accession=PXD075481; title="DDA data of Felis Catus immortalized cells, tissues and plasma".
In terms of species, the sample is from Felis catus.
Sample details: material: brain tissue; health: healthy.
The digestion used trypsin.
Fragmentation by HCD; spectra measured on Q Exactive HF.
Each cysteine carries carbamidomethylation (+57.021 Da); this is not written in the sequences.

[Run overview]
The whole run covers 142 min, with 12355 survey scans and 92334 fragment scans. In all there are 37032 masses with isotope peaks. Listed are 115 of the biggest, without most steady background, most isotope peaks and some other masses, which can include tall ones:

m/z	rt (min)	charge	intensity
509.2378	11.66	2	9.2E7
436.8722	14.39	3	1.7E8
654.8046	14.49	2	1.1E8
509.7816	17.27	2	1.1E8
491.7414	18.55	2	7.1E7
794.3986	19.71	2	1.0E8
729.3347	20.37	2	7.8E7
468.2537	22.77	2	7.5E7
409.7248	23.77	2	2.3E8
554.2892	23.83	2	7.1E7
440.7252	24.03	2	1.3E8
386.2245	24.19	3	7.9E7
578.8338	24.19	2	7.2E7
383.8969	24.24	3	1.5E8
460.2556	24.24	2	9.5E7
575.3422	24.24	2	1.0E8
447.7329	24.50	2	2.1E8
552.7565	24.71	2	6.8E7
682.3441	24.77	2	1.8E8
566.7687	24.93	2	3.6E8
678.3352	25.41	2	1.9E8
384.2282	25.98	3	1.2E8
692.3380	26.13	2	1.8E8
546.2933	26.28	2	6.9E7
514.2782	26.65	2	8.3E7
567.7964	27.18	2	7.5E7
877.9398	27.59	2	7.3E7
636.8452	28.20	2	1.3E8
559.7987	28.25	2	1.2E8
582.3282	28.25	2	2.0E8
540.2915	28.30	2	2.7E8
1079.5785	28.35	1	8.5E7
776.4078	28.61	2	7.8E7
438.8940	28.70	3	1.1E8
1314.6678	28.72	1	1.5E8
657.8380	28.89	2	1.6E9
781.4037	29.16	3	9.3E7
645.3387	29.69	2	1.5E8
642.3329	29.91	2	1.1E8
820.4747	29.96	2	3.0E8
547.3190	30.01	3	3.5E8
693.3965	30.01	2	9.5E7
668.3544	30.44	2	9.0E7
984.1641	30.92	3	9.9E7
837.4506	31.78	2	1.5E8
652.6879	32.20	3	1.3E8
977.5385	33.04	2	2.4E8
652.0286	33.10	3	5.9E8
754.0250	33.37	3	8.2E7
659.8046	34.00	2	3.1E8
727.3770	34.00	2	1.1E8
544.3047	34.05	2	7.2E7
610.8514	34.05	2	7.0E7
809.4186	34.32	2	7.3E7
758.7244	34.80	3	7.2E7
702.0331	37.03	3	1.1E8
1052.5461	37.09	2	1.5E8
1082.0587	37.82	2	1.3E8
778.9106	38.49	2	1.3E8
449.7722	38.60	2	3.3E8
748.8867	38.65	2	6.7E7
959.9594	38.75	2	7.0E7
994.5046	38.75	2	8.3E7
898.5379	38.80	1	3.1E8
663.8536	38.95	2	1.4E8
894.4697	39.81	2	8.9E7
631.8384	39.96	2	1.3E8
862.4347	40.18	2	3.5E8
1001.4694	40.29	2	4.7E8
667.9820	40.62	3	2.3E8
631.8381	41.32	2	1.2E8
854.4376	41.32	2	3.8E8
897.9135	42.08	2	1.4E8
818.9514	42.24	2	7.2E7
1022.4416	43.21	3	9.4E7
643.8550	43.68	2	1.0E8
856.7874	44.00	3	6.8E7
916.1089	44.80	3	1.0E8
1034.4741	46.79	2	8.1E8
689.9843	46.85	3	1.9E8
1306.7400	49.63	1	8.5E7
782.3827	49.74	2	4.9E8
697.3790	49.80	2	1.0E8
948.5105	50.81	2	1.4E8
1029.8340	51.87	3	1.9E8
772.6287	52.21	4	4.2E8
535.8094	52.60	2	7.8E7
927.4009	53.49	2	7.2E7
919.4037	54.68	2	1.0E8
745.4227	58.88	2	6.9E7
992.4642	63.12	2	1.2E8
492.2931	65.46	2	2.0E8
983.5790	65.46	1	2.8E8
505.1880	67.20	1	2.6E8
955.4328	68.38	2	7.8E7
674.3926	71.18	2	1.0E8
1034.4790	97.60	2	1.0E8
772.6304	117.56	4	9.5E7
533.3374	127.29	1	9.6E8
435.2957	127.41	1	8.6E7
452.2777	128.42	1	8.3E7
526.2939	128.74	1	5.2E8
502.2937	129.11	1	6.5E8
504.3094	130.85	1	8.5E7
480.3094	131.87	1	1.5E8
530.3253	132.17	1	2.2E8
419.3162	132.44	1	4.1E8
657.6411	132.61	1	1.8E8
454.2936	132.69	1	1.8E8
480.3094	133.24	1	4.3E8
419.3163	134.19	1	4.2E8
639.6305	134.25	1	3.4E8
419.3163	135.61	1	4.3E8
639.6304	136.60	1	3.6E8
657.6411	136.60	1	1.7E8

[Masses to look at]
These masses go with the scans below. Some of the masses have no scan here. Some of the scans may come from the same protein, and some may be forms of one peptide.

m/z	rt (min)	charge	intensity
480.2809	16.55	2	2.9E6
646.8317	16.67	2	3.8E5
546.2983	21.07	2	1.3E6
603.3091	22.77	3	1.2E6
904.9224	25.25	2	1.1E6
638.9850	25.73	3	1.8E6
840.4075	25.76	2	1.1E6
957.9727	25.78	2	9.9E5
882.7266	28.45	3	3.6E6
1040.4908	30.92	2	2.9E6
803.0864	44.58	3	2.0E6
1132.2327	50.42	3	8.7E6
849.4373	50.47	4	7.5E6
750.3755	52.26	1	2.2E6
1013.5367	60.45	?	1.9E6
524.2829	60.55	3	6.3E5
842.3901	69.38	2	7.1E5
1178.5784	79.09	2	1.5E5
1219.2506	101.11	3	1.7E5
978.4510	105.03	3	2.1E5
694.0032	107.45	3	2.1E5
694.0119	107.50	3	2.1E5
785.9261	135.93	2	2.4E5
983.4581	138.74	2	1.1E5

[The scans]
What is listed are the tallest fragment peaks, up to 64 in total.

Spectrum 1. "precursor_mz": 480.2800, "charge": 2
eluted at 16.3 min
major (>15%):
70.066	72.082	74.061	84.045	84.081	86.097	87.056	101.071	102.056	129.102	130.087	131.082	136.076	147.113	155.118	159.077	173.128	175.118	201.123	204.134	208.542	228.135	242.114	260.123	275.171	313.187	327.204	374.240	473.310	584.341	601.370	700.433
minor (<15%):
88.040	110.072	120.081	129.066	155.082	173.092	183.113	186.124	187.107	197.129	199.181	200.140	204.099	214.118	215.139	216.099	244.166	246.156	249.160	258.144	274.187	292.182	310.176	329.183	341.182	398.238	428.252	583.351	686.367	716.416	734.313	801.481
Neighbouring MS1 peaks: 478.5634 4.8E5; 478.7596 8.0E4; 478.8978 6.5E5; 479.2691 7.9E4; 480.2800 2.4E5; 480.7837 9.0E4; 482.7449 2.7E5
Match: SATVQVVAGK
Chance of being right: 99%
Source protein: Cystatin kininogen-type domain-containing protein (KNG1, A0ABI7ZEX4)
Ions assigned: 72.082 immonium V, 74.061 immonium T, 84.045 immonium Q-NH3, 84.081 immonium K-NH3, 101.071 immonium Q, 129.102 y1-H2O, 130.087 y1-NH3, 131.082 a2, 147.113 y1, 159.077 b2, 186.124 y2-H2O, 187.107 y2-NH3, 204.134 y2, 228.135 internal VAG, 242.114 b3-H2O, 258.144 y3-NH3, 260.123 b3, 275.171 y3, 327.204 internal VQV, 329.183 internal TVQ, 341.182 b4-H2O, 374.240 y4, 398.238 internal QVVA, 428.252 y9-NH3++, 473.310 y5, 584.341 y6-NH3, 601.370 y6, 700.433 y7, 801.481 y8

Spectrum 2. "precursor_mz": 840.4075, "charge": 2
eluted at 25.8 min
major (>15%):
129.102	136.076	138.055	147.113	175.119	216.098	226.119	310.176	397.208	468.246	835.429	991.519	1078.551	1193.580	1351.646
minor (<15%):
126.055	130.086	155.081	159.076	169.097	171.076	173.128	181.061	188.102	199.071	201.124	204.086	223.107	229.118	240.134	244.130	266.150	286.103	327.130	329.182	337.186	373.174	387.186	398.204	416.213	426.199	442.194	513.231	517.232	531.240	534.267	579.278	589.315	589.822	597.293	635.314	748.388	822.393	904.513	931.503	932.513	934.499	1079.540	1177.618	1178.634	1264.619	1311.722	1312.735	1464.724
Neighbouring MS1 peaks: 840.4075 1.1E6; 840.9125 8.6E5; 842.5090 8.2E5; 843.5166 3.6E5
Match: SQISADSGVSLTSGSQR
Chance of being right: 99%
Source protein: MAP kinase-activating death domain protein (MADD, A0ABI7YS92)
Ions assigned: 159.076 internal SA, 173.128 internal IS-CO, 175.119 y1, 188.102 a2, 199.071 b2-NH3, 201.124 internal IS, 216.098 b2, 226.119 internal SGV-H2O, 244.130 internal SGV, 329.182 b3, 387.186 internal ISAD, 398.204 b4-H2O, 416.213 b4, 517.232 y5-NH3, 534.267 y5, 597.293 y12++, 635.314 y6, 748.388 y7, 835.429 y8, 934.499 y9, 991.519 y10, 1078.551 y11, 1193.580 y12, 1264.619 y13, 1351.646 y14, 1464.724 y15

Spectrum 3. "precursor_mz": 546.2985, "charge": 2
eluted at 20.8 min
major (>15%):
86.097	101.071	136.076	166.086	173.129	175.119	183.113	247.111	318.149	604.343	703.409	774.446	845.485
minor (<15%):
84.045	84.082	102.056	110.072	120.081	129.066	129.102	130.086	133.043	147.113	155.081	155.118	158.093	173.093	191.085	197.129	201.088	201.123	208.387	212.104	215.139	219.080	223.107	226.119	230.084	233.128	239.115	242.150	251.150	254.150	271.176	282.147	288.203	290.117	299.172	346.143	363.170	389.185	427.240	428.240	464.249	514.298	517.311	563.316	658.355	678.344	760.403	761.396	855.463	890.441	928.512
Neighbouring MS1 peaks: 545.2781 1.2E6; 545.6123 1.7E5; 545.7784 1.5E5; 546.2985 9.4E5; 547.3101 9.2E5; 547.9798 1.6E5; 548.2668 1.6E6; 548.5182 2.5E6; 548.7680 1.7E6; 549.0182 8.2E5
Match: VM(ox)AAVSTQLR
Chance of being right: 99%
Source protein: FAM65 N-terminal domain-containing protein (RIPOR1, A0ABI7W882)
Ions assigned: 84.045 immonium Q-NH3, 86.097 immonium L/I, 101.071 immonium Q, 158.093 y1-NH3, 175.119 y1, 183.113 b2-CH4SO, 242.150 internal AAV, 247.111 b2, 254.150 b3-CH4SO, 271.176 y2-NH3, 288.203 y2, 290.117 internal M(ox)AA, 318.149 b3, 389.185 b4, 514.298 parent-CH4SO++, 517.311 y4, 604.343 y5, 703.409 y6, 774.446 y7, 845.485 y8

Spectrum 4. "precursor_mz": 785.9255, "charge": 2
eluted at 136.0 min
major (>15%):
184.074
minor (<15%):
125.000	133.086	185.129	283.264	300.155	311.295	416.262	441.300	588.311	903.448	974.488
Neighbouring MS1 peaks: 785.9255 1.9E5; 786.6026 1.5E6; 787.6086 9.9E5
Match: LAVEALASLDGDLAGR
Chance of being right: 90%
Source protein: Creatine kinase B-type (CKB, A0ABI7XC08)
Ions assigned: 185.129 b2, 416.262 y4, 588.311 y6, 903.448 y9, 974.488 y10

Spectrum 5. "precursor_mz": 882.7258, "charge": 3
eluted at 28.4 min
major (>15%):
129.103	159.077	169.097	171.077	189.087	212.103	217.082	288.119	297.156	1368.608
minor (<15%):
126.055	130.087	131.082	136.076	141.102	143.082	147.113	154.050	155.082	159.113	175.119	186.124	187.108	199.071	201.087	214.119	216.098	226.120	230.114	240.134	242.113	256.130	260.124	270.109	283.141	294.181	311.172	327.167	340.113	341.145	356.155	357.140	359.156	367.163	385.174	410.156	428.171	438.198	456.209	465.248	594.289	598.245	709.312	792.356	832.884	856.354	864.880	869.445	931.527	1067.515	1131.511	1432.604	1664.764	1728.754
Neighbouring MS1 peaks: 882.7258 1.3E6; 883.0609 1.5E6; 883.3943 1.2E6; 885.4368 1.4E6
Match: SEAASVSATNPAQGEDFKM(ox)DEGNFK
Chance of being right: 99%
Source protein: Neural cell adhesion molecule 1 (NCAM1, A0ABI7ZJP6)
Ions assigned: 129.103 y1-H2O, 130.087 y1-NH3, 131.082 internal AS-CO, 141.102 internal PA-CO, 143.082 internal AA, 147.113 y1, 159.077 internal AS, 159.113 internal SV-CO, 169.097 internal PA, 187.108 internal SV, 189.087 a2, 199.071 b2-H2O, 201.087 internal EA, 212.103 internal NP, 216.098 internal TN, 217.082 b2, 230.114 internal AAS, 260.124 a3, 270.109 b3-H2O, 283.141 internal NPA, 288.119 b3, 294.181 y2, 297.156 internal PAQ, 341.145 b4-H2O, 359.156 b4, 465.248 y4, 594.289 y5, 598.245 internal PAQGED, 709.312 y6, 792.356 y7-CH4SO, 832.884 y15-CH4SO++, 856.354 y7, 864.880 y15++, 1067.515 y9-CH4SO, 1131.511 y9, 1368.608 y12-CH4SO, 1432.604 y12, 1664.764 y15-CH4SO, 1728.754 y15

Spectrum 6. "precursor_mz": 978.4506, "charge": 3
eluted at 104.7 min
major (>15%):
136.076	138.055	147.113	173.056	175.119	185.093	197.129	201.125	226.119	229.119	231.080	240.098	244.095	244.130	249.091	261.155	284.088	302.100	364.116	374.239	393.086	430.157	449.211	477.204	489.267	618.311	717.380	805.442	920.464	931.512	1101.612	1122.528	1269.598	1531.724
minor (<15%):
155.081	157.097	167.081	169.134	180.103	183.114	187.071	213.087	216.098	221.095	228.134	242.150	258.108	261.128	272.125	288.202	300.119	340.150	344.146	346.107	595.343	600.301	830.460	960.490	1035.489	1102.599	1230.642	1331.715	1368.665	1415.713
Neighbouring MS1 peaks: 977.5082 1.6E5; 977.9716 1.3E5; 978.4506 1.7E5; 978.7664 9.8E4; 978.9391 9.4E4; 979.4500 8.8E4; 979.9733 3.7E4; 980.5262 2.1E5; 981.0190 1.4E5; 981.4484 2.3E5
Match: DGEQIENEEDDKYVFSDDSSELTIR
Chance of being right: 99%
Source protein: Neural cell adhesion molecule 1 (NCAM1, A0ABI7ZJP6)
Ions assigned: 136.076 immonium Y, 173.056 b2, 175.119 y1, 284.088 b3-H2O, 288.202 y2, 302.100 b3, 430.157 b4, 805.442 y7, 920.464 y8, 1035.489 y9, 1122.528 y10, 1269.598 y11, 1368.665 y12, 1531.724 y13
Likely also present: M(ox)TDIM(ox)TEGITIVEDINK/2 at m/z 977.97, with 147.113 y1, 249.091 b2, 261.155 y2, 364.116 b3, 374.239 y3, 477.204 b4, 489.267 y4, 618.311 y5, 717.380 y6, 830.460 y7, 931.512 y8, 1101.612 y10, 1331.715 y12

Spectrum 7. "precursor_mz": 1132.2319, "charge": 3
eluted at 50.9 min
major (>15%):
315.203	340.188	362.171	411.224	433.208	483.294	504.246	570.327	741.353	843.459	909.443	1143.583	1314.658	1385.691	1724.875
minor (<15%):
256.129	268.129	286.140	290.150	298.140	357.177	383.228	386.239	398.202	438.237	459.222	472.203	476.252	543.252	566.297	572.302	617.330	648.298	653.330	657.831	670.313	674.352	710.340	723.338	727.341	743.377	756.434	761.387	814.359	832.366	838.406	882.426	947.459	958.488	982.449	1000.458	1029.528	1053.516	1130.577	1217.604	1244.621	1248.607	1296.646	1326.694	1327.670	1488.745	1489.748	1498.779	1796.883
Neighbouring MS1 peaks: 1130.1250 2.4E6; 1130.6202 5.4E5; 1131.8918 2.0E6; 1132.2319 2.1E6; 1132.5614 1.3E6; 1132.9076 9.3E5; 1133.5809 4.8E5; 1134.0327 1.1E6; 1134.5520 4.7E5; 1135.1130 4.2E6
Match: DVFAALGSPAPTAGASGQAPELAPSTADSSVSPAPAK isolated at M+1
Chance of being right: 90%
Close rivals: DVFAALGSPAPTAGASGQ(deam)APELAPSTADSSVSPAPAK - 10%
Source protein: Neural cell adhesion molecule 1 (NCAM1, A0ABI7ZJP6)
Ions assigned for the leading candidate: 256.129 internal SPA, 268.129 internal PST-H2O, 286.140 internal PST, 290.150 internal FAA, 298.140 internal APE, 315.203 y3, 340.188 internal PEL, 357.177 internal APST, 362.171 b3, 386.239 y4, 398.202 internal PTAGA, 411.224 internal APEL, 433.208 b4, 438.237 internal PAPTA, 472.203 internal PSTAD, 476.252 a5, 483.294 y5, 504.246 b5, 570.327 y6, 617.330 b6, 657.831 y14++, 674.352 b7, 743.377 b8-H2O, 756.434 y8, 761.387 b8, 843.459 y9, 958.488 y10, 1029.528 y11, 1130.577 y12, 1217.604 y13, 1296.646 y14-H2O, 1314.658 y14, 1385.691 y15, 1498.779 y16, 1724.875 y18

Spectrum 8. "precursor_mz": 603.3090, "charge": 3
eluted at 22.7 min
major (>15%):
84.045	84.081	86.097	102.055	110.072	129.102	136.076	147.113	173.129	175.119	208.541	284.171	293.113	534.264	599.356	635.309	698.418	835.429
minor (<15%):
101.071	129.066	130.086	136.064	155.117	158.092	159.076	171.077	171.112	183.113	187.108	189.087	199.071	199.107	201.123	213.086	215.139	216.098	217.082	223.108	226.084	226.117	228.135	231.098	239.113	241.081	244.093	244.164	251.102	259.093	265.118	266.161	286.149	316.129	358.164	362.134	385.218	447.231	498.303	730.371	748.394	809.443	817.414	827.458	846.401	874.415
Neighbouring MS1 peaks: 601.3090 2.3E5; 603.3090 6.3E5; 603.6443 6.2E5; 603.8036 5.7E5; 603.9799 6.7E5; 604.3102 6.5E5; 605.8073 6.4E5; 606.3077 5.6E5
Relative to scan 2, this peptide measures about 128.10 Da heavier. Recurring here: that scan's y1, y5, y6, y7 and y8.
Match: KSQISADSGVSLTSGSQR
Chance of being right: 99%
Source protein: MAP kinase-activating death domain protein (MADD, A0ABI7YS92)
Ions assigned: 84.045 immonium Q-NH3, 84.081 immonium K-NH3, 86.097 immonium L/I, 101.071 immonium Q, 158.092 y1-NH3, 175.119 y1, 199.107 b2-NH3, 286.149 y2-NH3, 447.231 y4, 534.264 y5, 635.309 y6, 730.371 b7, 748.394 y7, 817.414 b8, 835.429 y8, 874.415 b9
Likely also present: ESYEVTLTHK/2 at m/z 603.80, with 147.113 y1, 217.082 b2, 284.171 y2, 385.218 y3, 498.303 y4, 698.418 y6, 827.458 y7

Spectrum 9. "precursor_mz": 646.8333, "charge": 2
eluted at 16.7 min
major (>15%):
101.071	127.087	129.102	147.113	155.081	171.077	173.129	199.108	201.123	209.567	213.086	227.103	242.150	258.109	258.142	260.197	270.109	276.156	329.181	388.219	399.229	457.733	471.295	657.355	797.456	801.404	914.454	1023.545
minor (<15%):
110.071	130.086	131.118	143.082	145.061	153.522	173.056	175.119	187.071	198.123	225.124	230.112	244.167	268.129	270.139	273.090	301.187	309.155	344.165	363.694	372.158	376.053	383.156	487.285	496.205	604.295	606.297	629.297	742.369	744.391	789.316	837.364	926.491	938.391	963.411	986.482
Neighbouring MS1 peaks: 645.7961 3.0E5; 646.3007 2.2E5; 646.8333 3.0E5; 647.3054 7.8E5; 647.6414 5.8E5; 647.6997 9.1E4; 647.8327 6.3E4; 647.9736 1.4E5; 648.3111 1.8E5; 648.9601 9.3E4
Match: GPDPEPTQPGAVK
Chance of being right: 99%
Source protein: Neural cell adhesion molecule 1 (NCAM1, A0ABI7ZJP6)
Ions assigned: 101.071 immonium Q, 127.087 a2, 129.102 y1-H2O, 130.086 y1-NH3, 147.113 y1, 155.081 b2, 270.109 b3, 399.229 y8++, 471.295 y5, 496.205 b5, 797.456 y8, 926.491 y9, 1023.545 y10

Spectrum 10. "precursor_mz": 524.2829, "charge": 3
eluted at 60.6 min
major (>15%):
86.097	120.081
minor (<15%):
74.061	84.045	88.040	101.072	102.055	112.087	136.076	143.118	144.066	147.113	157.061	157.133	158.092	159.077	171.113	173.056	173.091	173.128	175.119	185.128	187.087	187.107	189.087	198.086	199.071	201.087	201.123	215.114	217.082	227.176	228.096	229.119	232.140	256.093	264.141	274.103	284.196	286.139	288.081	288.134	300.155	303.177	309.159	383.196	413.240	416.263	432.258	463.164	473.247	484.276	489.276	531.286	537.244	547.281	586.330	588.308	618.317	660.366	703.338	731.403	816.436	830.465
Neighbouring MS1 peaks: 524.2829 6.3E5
Same neutral mass as scan 4, at another charge, but 75 min earlier. Shared peaks include scan 4's b2, y4 and y6.
Match: LAVEALASLDGDLAGR
Chance of being right: 99%
Source protein: Creatine kinase B-type (CKB, A0ABI7XC08)
Ions assigned: 84.045 immonium E-H2O, 86.097 immonium L/I, 88.040 immonium D, 102.055 immonium E, 112.087 immonium R-NH3, 143.118 internal AV-CO, 157.133 a2, 158.092 y1-NH3, 159.077 internal AS, 171.113 internal AV, 173.056 internal DG, 173.091 internal EA-CO, 173.128 internal SL-CO, 175.119 y1, 185.128 b2, 201.087 internal EA, 201.123 internal SL, 215.114 y2-NH3, 229.119 internal VE, 232.140 y2, 284.196 b3, 286.139 internal LDG, 288.081 internal DGD, 300.155 internal AVE, 303.177 y3, 413.240 b4, 416.263 y4, 484.276 b5, 531.286 y5, 588.308 y6, 703.338 y7

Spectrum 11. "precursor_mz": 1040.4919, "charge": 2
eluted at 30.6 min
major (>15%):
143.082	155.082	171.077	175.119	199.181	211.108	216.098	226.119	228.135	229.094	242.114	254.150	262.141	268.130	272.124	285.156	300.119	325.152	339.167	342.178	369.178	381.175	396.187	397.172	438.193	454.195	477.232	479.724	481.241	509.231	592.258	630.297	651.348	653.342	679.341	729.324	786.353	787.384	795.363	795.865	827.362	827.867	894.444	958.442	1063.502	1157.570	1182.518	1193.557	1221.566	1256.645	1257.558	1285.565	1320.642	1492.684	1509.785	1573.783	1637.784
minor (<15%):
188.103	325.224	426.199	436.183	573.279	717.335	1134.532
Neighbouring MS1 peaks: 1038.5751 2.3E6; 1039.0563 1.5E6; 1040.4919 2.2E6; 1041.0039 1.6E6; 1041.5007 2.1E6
Match: LNNTPGVVSAFSTM(ox)M(ox)SVHR
Chance of being right: 90%
Source protein: ATP synthase peripheral stalk subunit OSCP, mitochondrial (ATP5PO, A0ABI7YNG7)
Ions assigned: 175.119 y1, 211.108 b2-NH3, 228.135 b2, 325.152 b3-NH3, 342.178 b3, 426.199 b4-NH3, 679.341 b7-NH3, 1063.502 y9-CH4SO, 1134.532 y10-CH4SO, 1221.566 y11-CH4SO, 1285.565 y11, 1320.642 y12-CH4SO, 1573.783 y15-CH4SO, 1637.784 y15

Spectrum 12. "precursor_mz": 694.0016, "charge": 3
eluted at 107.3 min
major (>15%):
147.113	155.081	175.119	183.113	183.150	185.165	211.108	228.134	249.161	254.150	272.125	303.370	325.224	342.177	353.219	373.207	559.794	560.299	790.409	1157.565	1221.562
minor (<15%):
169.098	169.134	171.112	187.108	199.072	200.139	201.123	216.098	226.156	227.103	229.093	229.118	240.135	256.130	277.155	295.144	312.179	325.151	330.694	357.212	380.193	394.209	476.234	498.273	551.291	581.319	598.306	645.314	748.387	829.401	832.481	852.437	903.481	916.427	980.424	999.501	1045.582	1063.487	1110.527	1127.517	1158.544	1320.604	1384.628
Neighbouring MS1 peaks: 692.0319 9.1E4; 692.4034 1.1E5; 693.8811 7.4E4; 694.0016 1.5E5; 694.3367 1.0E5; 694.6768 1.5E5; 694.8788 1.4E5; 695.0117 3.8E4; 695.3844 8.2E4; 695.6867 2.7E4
Same neutral mass as scan 11, at another charge, but 77 min later. Shared peaks include scan 11's b2, b3 and y1.
Match: LNNTPGVVSAFSTM(ox)M(ox)SVHR
Chance of being right: 99%
Source protein: ATP synthase peripheral stalk subunit OSCP, mitochondrial (ATP5PO, A0ABI7YNG7)
Ions assigned: 175.119 y1, 200.139 a2, 211.108 b2-NH3, 228.134 b2, 254.150 internal PGV, 256.130 internal TPG, 312.179 y2, 325.151 b3-NH3, 342.177 b3, 353.219 internal PGVV, 357.212 internal VVSA, 498.273 y4, 581.319 y5-CH4SO, 645.314 y5, 829.401 y7-CH4SO, 916.427 y8-CH4SO, 980.424 y8, 1127.517 y9, 1221.562 y11-CH4SO, 1384.628 y12

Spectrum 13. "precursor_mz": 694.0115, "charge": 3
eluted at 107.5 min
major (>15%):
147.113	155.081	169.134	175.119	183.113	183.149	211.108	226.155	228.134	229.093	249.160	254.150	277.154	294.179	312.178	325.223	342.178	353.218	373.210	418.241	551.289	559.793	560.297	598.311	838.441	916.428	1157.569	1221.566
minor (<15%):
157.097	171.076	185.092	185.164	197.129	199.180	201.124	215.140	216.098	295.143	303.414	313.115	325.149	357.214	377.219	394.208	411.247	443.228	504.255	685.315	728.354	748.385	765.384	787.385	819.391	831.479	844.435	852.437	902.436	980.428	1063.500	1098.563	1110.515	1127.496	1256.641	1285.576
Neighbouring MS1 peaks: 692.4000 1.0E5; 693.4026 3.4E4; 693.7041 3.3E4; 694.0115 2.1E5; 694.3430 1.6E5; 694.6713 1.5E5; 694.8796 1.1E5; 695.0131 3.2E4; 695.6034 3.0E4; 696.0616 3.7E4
Same precursor as scan 12 and at about the same time. Recurring here: scan 12's b2, b3, y1, y2, y8 and y9.
Match: LNNTPGVVSAFSTM(ox)M(ox)SVHR
Chance of being right: 99%
Source protein: ATP synthase peripheral stalk subunit OSCP, mitochondrial (ATP5PO, A0ABI7YNG7)
Ions assigned: 175.119 y1, 211.108 b2-NH3, 228.134 b2, 254.150 internal PGV, 312.178 y2, 325.149 b3-NH3, 342.178 b3, 353.218 internal PGVV, 357.214 internal VVSA, 411.247 y3, 443.228 b4, 728.354 y6-CH4SO, 819.391 y15++, 916.428 y8-CH4SO, 980.428 y8, 1063.500 y9-CH4SO, 1127.496 y9, 1221.566 y11-CH4SO, 1285.576 y11

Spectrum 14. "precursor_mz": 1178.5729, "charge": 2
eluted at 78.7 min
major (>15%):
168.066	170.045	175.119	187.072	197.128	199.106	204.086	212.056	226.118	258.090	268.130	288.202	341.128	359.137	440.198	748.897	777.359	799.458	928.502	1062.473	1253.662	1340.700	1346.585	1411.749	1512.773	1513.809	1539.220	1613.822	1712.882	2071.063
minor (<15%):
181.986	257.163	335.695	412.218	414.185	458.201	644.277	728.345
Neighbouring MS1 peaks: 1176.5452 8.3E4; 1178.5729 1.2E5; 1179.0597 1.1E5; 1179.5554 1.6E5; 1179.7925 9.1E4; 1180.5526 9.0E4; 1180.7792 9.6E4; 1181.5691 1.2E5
Match: GEVPCTVTTASPLDEPTLAELR
Chance of being right: 99%
Source protein: ATP synthase peripheral stalk subunit OSCP, mitochondrial (ATP5PO, A0ABI7YNG7)
Ions assigned: 175.119 y1, 187.072 b2, 197.128 internal VP, 199.106 internal PT, 258.090 internal PC, 268.130 b3-H2O, 288.202 y2, 341.128 internal PCT-H2O, 359.137 internal PCT, 458.201 internal VPCT, 644.277 b6, 799.458 y7, 928.502 y8, 1253.662 y11, 1340.700 y12, 1411.749 y13, 1512.773 y14, 1613.822 y15, 1712.882 y16, 2071.063 y19

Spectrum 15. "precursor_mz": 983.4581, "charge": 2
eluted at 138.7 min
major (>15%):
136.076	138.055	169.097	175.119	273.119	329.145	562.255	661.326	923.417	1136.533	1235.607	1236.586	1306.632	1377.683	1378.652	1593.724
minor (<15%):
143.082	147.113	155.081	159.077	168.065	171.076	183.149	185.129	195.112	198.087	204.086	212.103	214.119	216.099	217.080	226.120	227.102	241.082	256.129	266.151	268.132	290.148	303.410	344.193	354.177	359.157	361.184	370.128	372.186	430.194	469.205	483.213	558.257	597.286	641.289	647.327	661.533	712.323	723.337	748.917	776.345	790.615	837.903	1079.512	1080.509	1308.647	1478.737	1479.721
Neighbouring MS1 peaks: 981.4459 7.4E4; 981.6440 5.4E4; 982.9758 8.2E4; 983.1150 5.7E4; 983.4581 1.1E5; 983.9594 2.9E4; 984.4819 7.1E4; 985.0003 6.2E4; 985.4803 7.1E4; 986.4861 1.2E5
Match: GTGGVDTAAVGGVFDVSNADR isolated at M+1
Chance of being right: 90%
Source protein: Creatine kinase B-type (CKB, A0ABI7XC08)
Ions assigned: 143.082 internal AA, 159.077 b2, 175.119 y1, 198.087 b3-H2O, 214.119 internal GGV, 216.099 b3, 217.080 internal DT, 273.119 b4, 290.148 y2, 329.145 internal GGVD, 344.193 a5, 354.177 b5-H2O, 359.157 internal DTAA, 361.184 y3, 372.186 b5, 469.205 b6-H2O, 562.255 y5, 641.289 b8-H2O, 661.326 y6, 712.323 b9-H2O, 776.345 y7, 837.903 y17-H2O++, 923.417 y8, 1079.512 y10, 1080.509 y10 M+1, 1136.533 y11, 1235.607 y12, 1306.632 y13, 1377.683 y14, 1478.737 y15, 1593.724 y16

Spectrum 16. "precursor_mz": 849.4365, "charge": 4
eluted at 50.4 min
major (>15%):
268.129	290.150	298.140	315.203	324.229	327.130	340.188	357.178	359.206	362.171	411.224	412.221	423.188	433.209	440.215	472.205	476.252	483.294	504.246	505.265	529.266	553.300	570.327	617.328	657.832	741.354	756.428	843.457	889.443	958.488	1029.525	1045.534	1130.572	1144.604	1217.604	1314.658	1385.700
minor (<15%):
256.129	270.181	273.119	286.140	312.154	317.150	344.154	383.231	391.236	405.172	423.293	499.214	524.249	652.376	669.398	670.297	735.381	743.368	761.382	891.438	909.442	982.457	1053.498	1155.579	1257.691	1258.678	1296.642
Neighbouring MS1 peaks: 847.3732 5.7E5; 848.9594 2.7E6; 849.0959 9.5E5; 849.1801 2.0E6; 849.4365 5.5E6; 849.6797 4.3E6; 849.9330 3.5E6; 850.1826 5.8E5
Match: DVFAALGSPAPTAGASGQAPELAPSTADSSVSPAPAK isolated at M+1
Chance of being right: 85%
Close rivals: anything else - 15%
Source protein: Neural cell adhesion molecule 1 (NCAM1, A0ABI7ZJP6)
Ions assigned: 256.129 internal SPA, 268.129 internal PST-H2O, 273.119 internal SGQ, 286.140 internal PST, 290.150 internal FAA, 298.140 internal APE, 315.203 y3, 340.188 internal PEL, 357.178 internal APST, 362.171 b3, 411.224 internal APEL, 433.209 b4, 472.205 internal PSTAD, 476.252 a5, 483.294 y5, 504.246 b5, 553.300 y6-NH3, 570.327 y6, 617.328 b6, 657.832 y14++, 669.398 y7, 743.368 b8-H2O, 756.428 y8, 761.382 b8, 843.457 y9, 958.488 y10, 1029.525 y11, 1130.572 y12, 1217.604 y13, 1296.642 y14-H2O, 1314.658 y14, 1385.700 y15

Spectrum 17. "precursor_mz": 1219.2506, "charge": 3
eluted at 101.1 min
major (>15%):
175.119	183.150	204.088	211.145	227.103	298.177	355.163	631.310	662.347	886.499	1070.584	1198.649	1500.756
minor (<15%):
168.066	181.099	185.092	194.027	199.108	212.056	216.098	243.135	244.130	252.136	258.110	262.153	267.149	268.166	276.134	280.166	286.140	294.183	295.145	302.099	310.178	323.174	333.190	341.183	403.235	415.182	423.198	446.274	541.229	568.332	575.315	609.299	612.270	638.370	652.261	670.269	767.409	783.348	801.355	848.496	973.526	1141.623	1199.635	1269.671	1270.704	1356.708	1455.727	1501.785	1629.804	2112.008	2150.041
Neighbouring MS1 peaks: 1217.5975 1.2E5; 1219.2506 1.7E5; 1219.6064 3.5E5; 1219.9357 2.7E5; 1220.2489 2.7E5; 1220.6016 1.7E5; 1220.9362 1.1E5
Match: EGSLGDELLPLGYAEPEQQEGSSAGAPSPTLELASR
Chance of being right: 90%
Source protein: BTB domain-containing protein (KCTD12, A0ABI7WJX0)
Ions assigned: 175.119 y1, 181.099 internal PT-H2O, 183.150 internal LP-CO, 185.092 internal PS, 199.108 internal PT, 211.145 internal LP, 216.098 internal SAG, 227.103 internal EP, 243.135 internal EL, 258.110 internal EQ, 262.153 y2, 268.166 internal PLG, 286.140 internal LGD, 302.099 internal GDE, 333.190 y3, 355.163 internal PEQ, 415.182 internal LGDE, 446.274 y4, 541.229 b6-H2O, 575.315 y5, 631.310 internal PLGYAE, 670.269 b7-H2O, 783.348 b8-H2O, 801.355 b8, 886.499 y8, 973.526 y9, 1070.584 y10, 1141.623 y11, 1198.649 y12, 1269.671 y13, 1356.708 y14, 1500.756 y16, 1629.804 y17, 2112.008 y21

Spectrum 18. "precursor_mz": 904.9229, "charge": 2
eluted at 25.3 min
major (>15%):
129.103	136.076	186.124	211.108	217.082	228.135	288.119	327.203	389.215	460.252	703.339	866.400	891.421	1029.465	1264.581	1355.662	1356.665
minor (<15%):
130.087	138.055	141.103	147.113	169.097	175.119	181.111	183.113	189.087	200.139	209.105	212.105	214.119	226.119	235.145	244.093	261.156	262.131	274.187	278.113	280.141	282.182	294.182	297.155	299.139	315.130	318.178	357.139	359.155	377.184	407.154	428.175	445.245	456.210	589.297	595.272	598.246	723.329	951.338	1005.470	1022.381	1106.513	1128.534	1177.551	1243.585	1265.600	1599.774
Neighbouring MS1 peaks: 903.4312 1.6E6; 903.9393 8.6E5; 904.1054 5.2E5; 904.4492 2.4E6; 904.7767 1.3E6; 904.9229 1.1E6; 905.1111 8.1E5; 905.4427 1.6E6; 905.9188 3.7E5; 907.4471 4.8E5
Against scan 5, the neutral mass is about 837.32 Da lighter. Recurring here: scan 5's b2, b3, b4, y1 and y2. Moved by the same mass: scan 5's y12 to 595.272 (y5 here), y15 to 891.421 (y8 here).
Match: SEAASVSATNPAQGEDFK
Chance of being right: 99%
Source protein: Neural cell adhesion molecule 1 (NCAM1, A0ABI7ZJP6)
Ions assigned: 129.103 y1-H2O, 130.087 y1-NH3, 147.113 y1, 189.087 a2, 217.082 b2, 288.119 b3, 294.182 y2, 297.155 internal PAQ, 315.130 internal QGE, 359.155 b4, 428.175 b5-H2O, 595.272 y5, 598.246 internal PAQGED, 723.329 y6, 891.421 y8, 1005.470 y9, 1106.513 y10, 1177.551 y11, 1264.581 y12

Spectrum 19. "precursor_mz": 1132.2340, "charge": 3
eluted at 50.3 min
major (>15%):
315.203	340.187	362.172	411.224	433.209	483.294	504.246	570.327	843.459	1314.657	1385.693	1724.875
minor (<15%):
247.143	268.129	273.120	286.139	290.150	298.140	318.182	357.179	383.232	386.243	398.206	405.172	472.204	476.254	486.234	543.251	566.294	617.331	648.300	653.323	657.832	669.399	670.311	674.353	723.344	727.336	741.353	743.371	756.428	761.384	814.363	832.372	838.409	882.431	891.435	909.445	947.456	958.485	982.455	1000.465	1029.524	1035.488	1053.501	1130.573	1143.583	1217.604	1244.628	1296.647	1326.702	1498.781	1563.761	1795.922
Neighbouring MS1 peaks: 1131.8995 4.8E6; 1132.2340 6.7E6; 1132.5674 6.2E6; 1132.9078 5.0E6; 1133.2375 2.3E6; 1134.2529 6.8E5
Match: DVFAALGSPAPTAGASGQAPELAPSTADSSVSPAPAK isolated at M+1
Chance of being right: 95%
Close rivals: DVFAALGSPAPTAGASGQ(deam)APELAPSTADSSVSPAPAK - 5%
Source protein: Neural cell adhesion molecule 1 (NCAM1, A0ABI7ZJP6)
Ions assigned for the leading candidate: 247.143 internal VF, 268.129 internal PST-H2O, 273.120 internal SGQ, 286.139 internal PST, 290.150 internal FAA, 298.140 internal APE, 315.203 y3, 318.182 internal VFA, 340.187 internal PEL, 357.179 internal APST, 362.172 b3, 386.243 y4, 398.206 internal PTAGA, 411.224 internal APEL, 433.209 b4, 472.204 internal PSTAD, 476.254 a5, 483.294 y5, 486.234 b5-H2O, 504.246 b5, 570.327 y6, 617.331 b6, 657.832 y14++, 669.399 y7, 674.353 b7, 743.371 b8-H2O, 756.428 y8, 761.384 b8, 843.459 y9, 958.485 y10, 1029.524 y11, 1130.573 y12, 1217.604 y13, 1296.647 y14-H2O, 1314.657 y14, 1385.693 y15, 1498.781 y16, 1724.875 y18, 1795.922 y19

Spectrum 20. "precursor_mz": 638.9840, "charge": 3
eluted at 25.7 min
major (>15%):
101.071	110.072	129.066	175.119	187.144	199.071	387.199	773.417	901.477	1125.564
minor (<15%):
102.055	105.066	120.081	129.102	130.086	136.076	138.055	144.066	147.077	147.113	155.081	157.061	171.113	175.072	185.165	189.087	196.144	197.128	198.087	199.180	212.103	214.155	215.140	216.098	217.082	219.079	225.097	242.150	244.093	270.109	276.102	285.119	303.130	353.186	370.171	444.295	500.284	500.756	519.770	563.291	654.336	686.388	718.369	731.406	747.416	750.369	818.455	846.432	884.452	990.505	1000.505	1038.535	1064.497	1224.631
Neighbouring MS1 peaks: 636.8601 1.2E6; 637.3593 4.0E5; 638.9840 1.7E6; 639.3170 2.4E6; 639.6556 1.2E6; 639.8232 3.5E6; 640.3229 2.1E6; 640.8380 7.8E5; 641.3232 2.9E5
Match: SSQIGAM(ox)VSHQSSVIPDR
Chance of being right: 99%
Source protein: pyridoxal 5'-phosphate synthase (PNPO, A0ABI8AJ43)
Ions assigned: 101.071 immonium Q, 110.072 immonium H, 147.077 a2, 157.061 b2-H2O, 175.072 b2, 175.119 y1, 242.150 internal IGA, 276.102 internal GAM(ox), 285.119 b3-H2O, 303.130 b3, 370.171 y3-NH3, 387.199 y3, 500.284 y4, 519.770 y9++, 563.291 y10++, 686.388 y6, 718.369 y14-CH4SO++, 750.369 y14++, 773.417 y7, 884.452 y8-NH3, 901.477 y8, 1038.535 y9, 1125.564 y10, 1224.631 y11

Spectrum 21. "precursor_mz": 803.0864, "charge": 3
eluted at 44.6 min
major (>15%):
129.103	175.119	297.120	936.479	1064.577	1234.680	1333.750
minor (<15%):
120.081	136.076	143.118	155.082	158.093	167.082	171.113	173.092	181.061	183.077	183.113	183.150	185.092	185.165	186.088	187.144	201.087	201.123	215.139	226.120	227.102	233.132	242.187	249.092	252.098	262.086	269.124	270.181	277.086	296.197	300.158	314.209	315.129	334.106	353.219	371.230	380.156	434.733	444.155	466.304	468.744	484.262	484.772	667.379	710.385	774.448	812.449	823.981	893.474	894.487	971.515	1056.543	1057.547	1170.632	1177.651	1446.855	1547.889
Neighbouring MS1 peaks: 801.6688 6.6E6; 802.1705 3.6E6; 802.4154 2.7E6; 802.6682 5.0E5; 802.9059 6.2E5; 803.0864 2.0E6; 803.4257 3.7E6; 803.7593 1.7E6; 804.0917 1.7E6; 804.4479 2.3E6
Match: EANM(ox)EGIVTIVGLKPETTYAVR
Chance of being right: 99%
Source protein: Neural cell adhesion molecule 1 (NCAM1, A0ABI7ZJP6)
Ions assigned: 136.076 immonium Y, 143.118 internal GI-CO, 158.093 y1-NH3, 171.113 internal GI, 173.092 a2, 175.119 y1, 183.077 b2-H2O, 183.113 internal VT-H2O, 186.088 internal AN, 187.144 internal TI-CO, 201.087 b2, 201.123 internal VT, 215.139 internal TI, 227.102 internal PE, 242.187 internal LK, 249.092 internal M(ox)E-CO, 262.086 internal NM(ox), 270.181 internal GIV, 277.086 internal M(ox)E, 296.197 internal IVT-H2O, 297.120 b3-H2O, 300.158 internal EGI, 314.209 internal IVT, 315.129 b3, 334.106 internal M(ox)EG, 371.230 internal GIVT, 444.155 b4-H2O, 468.744 y8++, 667.379 y12++, 710.385 y6, 774.448 y14++, 823.981 y15++, 936.479 y8, 1064.577 y9, 1177.651 y10, 1234.680 y11, 1333.750 y12, 1547.889 y14

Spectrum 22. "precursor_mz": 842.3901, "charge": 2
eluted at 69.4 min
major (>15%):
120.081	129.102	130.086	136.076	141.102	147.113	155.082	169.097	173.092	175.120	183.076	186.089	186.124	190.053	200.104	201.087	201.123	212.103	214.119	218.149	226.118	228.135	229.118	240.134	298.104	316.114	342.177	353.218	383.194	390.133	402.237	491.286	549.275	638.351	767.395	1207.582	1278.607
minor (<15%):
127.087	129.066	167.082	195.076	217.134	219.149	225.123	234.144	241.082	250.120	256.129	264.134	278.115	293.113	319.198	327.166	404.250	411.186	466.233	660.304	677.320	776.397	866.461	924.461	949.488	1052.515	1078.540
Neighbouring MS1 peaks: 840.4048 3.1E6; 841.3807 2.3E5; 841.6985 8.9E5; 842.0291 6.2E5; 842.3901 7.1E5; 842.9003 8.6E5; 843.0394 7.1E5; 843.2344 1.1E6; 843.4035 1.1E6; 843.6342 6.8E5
Match: NVQAEEM(ox)VEFSSGLK
Chance of being right: 99%
Source protein: ATP synthase subunit alpha (ATP5F1A, A0ABI7YD11)
Ions assigned: 120.081 immonium F, 129.102 y1-H2O, 130.086 y1-NH3, 147.113 y1, 186.124 a2, 214.119 b2, 342.177 b3, 404.250 y4, 491.286 y5, 638.351 y6, 767.395 y7, 866.461 y8, 1078.540 y10-CH4SO, 1207.582 y11-CH4SO

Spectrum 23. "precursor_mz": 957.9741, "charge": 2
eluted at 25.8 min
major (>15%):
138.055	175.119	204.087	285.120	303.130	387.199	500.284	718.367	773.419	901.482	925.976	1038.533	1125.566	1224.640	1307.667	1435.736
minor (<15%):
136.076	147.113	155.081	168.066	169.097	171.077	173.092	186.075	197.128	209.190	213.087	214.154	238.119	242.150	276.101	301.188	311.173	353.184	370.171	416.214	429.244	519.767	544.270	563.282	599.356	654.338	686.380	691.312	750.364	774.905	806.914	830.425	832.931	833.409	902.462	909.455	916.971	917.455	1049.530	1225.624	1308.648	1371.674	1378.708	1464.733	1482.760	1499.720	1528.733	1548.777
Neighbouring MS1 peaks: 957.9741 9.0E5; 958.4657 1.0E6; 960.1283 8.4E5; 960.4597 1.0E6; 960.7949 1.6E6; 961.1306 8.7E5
Same neutral mass as scan 20, at another charge and at about the same time. Recurring here: that scan's y7, y8, y9, y9++, y10, y10++, y11 and y14++.
Match: SSQIGAM(ox)VSHQSSVIPDR
Chance of being right: 99%
Source protein: pyridoxal 5'-phosphate synthase (PNPO, A0ABI8AJ43)
Ions assigned: 175.119 y1, 213.087 internal PD, 214.154 internal QI-CO, 242.150 internal QI, 276.101 internal GAM(ox), 285.120 b3-H2O, 303.130 b3, 370.171 y3-NH3, 387.199 y3, 416.214 b4, 500.284 y4, 519.767 y9++, 544.270 b6, 563.282 y10++, 599.356 y5, 686.380 y6, 691.312 b7, 718.367 y14-CH4SO++, 750.364 y14++, 773.419 y7, 774.905 y15-CH4SO++, 806.914 y15++, 901.482 y8, 925.976 parent-CH4SO++, 1038.533 y9, 1125.566 y10, 1224.640 y11, 1307.667 y12-CH4SO, 1371.674 y12, 1378.708 y13-CH4SO, 1435.736 y14-CH4SO, 1499.720 y14, 1528.733 b15

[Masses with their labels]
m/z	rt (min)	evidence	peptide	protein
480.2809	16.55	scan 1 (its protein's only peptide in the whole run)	SATVQVVAGK	KNG1 (rests on one peptide)
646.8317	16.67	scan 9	GPDPEPTQPGAVK	NCAM1
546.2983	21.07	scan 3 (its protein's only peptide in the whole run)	VM(ox)AAVSTQLR	RIPOR1 (rests on one peptide)
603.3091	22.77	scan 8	KSQISADSGVSLTSGSQR	MADD
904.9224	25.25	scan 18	SEAASVSATNPAQGEDFK	NCAM1
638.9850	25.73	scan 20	SSQIGAM(ox)VSHQSSVIPDR	PNPO
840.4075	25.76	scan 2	SQISADSGVSLTSGSQR	MADD
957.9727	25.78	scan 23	SSQIGAM(ox)VSHQSSVIPDR	PNPO
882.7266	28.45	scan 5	SEAASVSATNPAQGEDFKM(ox)DEGNFK	NCAM1
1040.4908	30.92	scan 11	LNNTPGVVSAFSTM(ox)M(ox)SVHR	ATP5PO
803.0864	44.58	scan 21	EANM(ox)EGIVTIVGLKPETTYAVR	NCAM1
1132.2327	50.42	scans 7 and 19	DVFAALGSPAPTAGASGQAPELAPSTADSSVSPAPAK isolated at M+1	NCAM1
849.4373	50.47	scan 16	DVFAALGSPAPTAGASGQAPELAPSTADSSVSPAPAK isolated at M+1	NCAM1
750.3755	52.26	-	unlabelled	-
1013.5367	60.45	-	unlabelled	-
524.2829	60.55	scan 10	LAVEALASLDGDLAGR	CKB
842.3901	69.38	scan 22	NVQAEEM(ox)VEFSSGLK	ATP5F1A
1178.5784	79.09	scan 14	GEVPCTVTTASPLDEPTLAELR	ATP5PO
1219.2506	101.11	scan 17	EGSLGDELLPLGYAEPEQQEGSSAGAPSPTLELASR	KCTD12
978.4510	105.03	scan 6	DGEQIENEEDDKYVFSDDSSELTIR	NCAM1
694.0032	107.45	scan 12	LNNTPGVVSAFSTM(ox)M(ox)SVHR	ATP5PO
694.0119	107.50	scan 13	LNNTPGVVSAFSTM(ox)M(ox)SVHR	ATP5PO
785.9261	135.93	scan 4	LAVEALASLDGDLAGR	CKB
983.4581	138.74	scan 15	GTGGVDTAAVGGVFDVSNADR isolated at M+1	CKB

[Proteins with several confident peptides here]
- Scans 2 and 8: 2 peptides of MAP kinase-activating death domain protein (MADD, A0ABI7YS92). These scans cover residues 1156-1173 of its 1647 residues.
- Scans 4, 10 and 15: 2 peptides of Creatine kinase B-type (CKB, A0ABI7XC08). These scans cover residues 229-244 and 393-413 of its 453 residues.
- Scans 5, 6, 7, 9, 16, 18, 19 and 21: 6 peptides of Neural cell adhesion molecule 1 (NCAM1, A0ABI7ZJP6). These scans cover residues 250-274, 563-584, 988-1000, 1015-1039 and 1048-1084 of its 1125 residues.
- Scans 11, 12, 13 and 14: 2 peptides of ATP synthase peripheral stalk subunit OSCP, mitochondrial (ATP5PO, A0ABI7YNG7). These scans cover residues 118-158 of its 214 residues.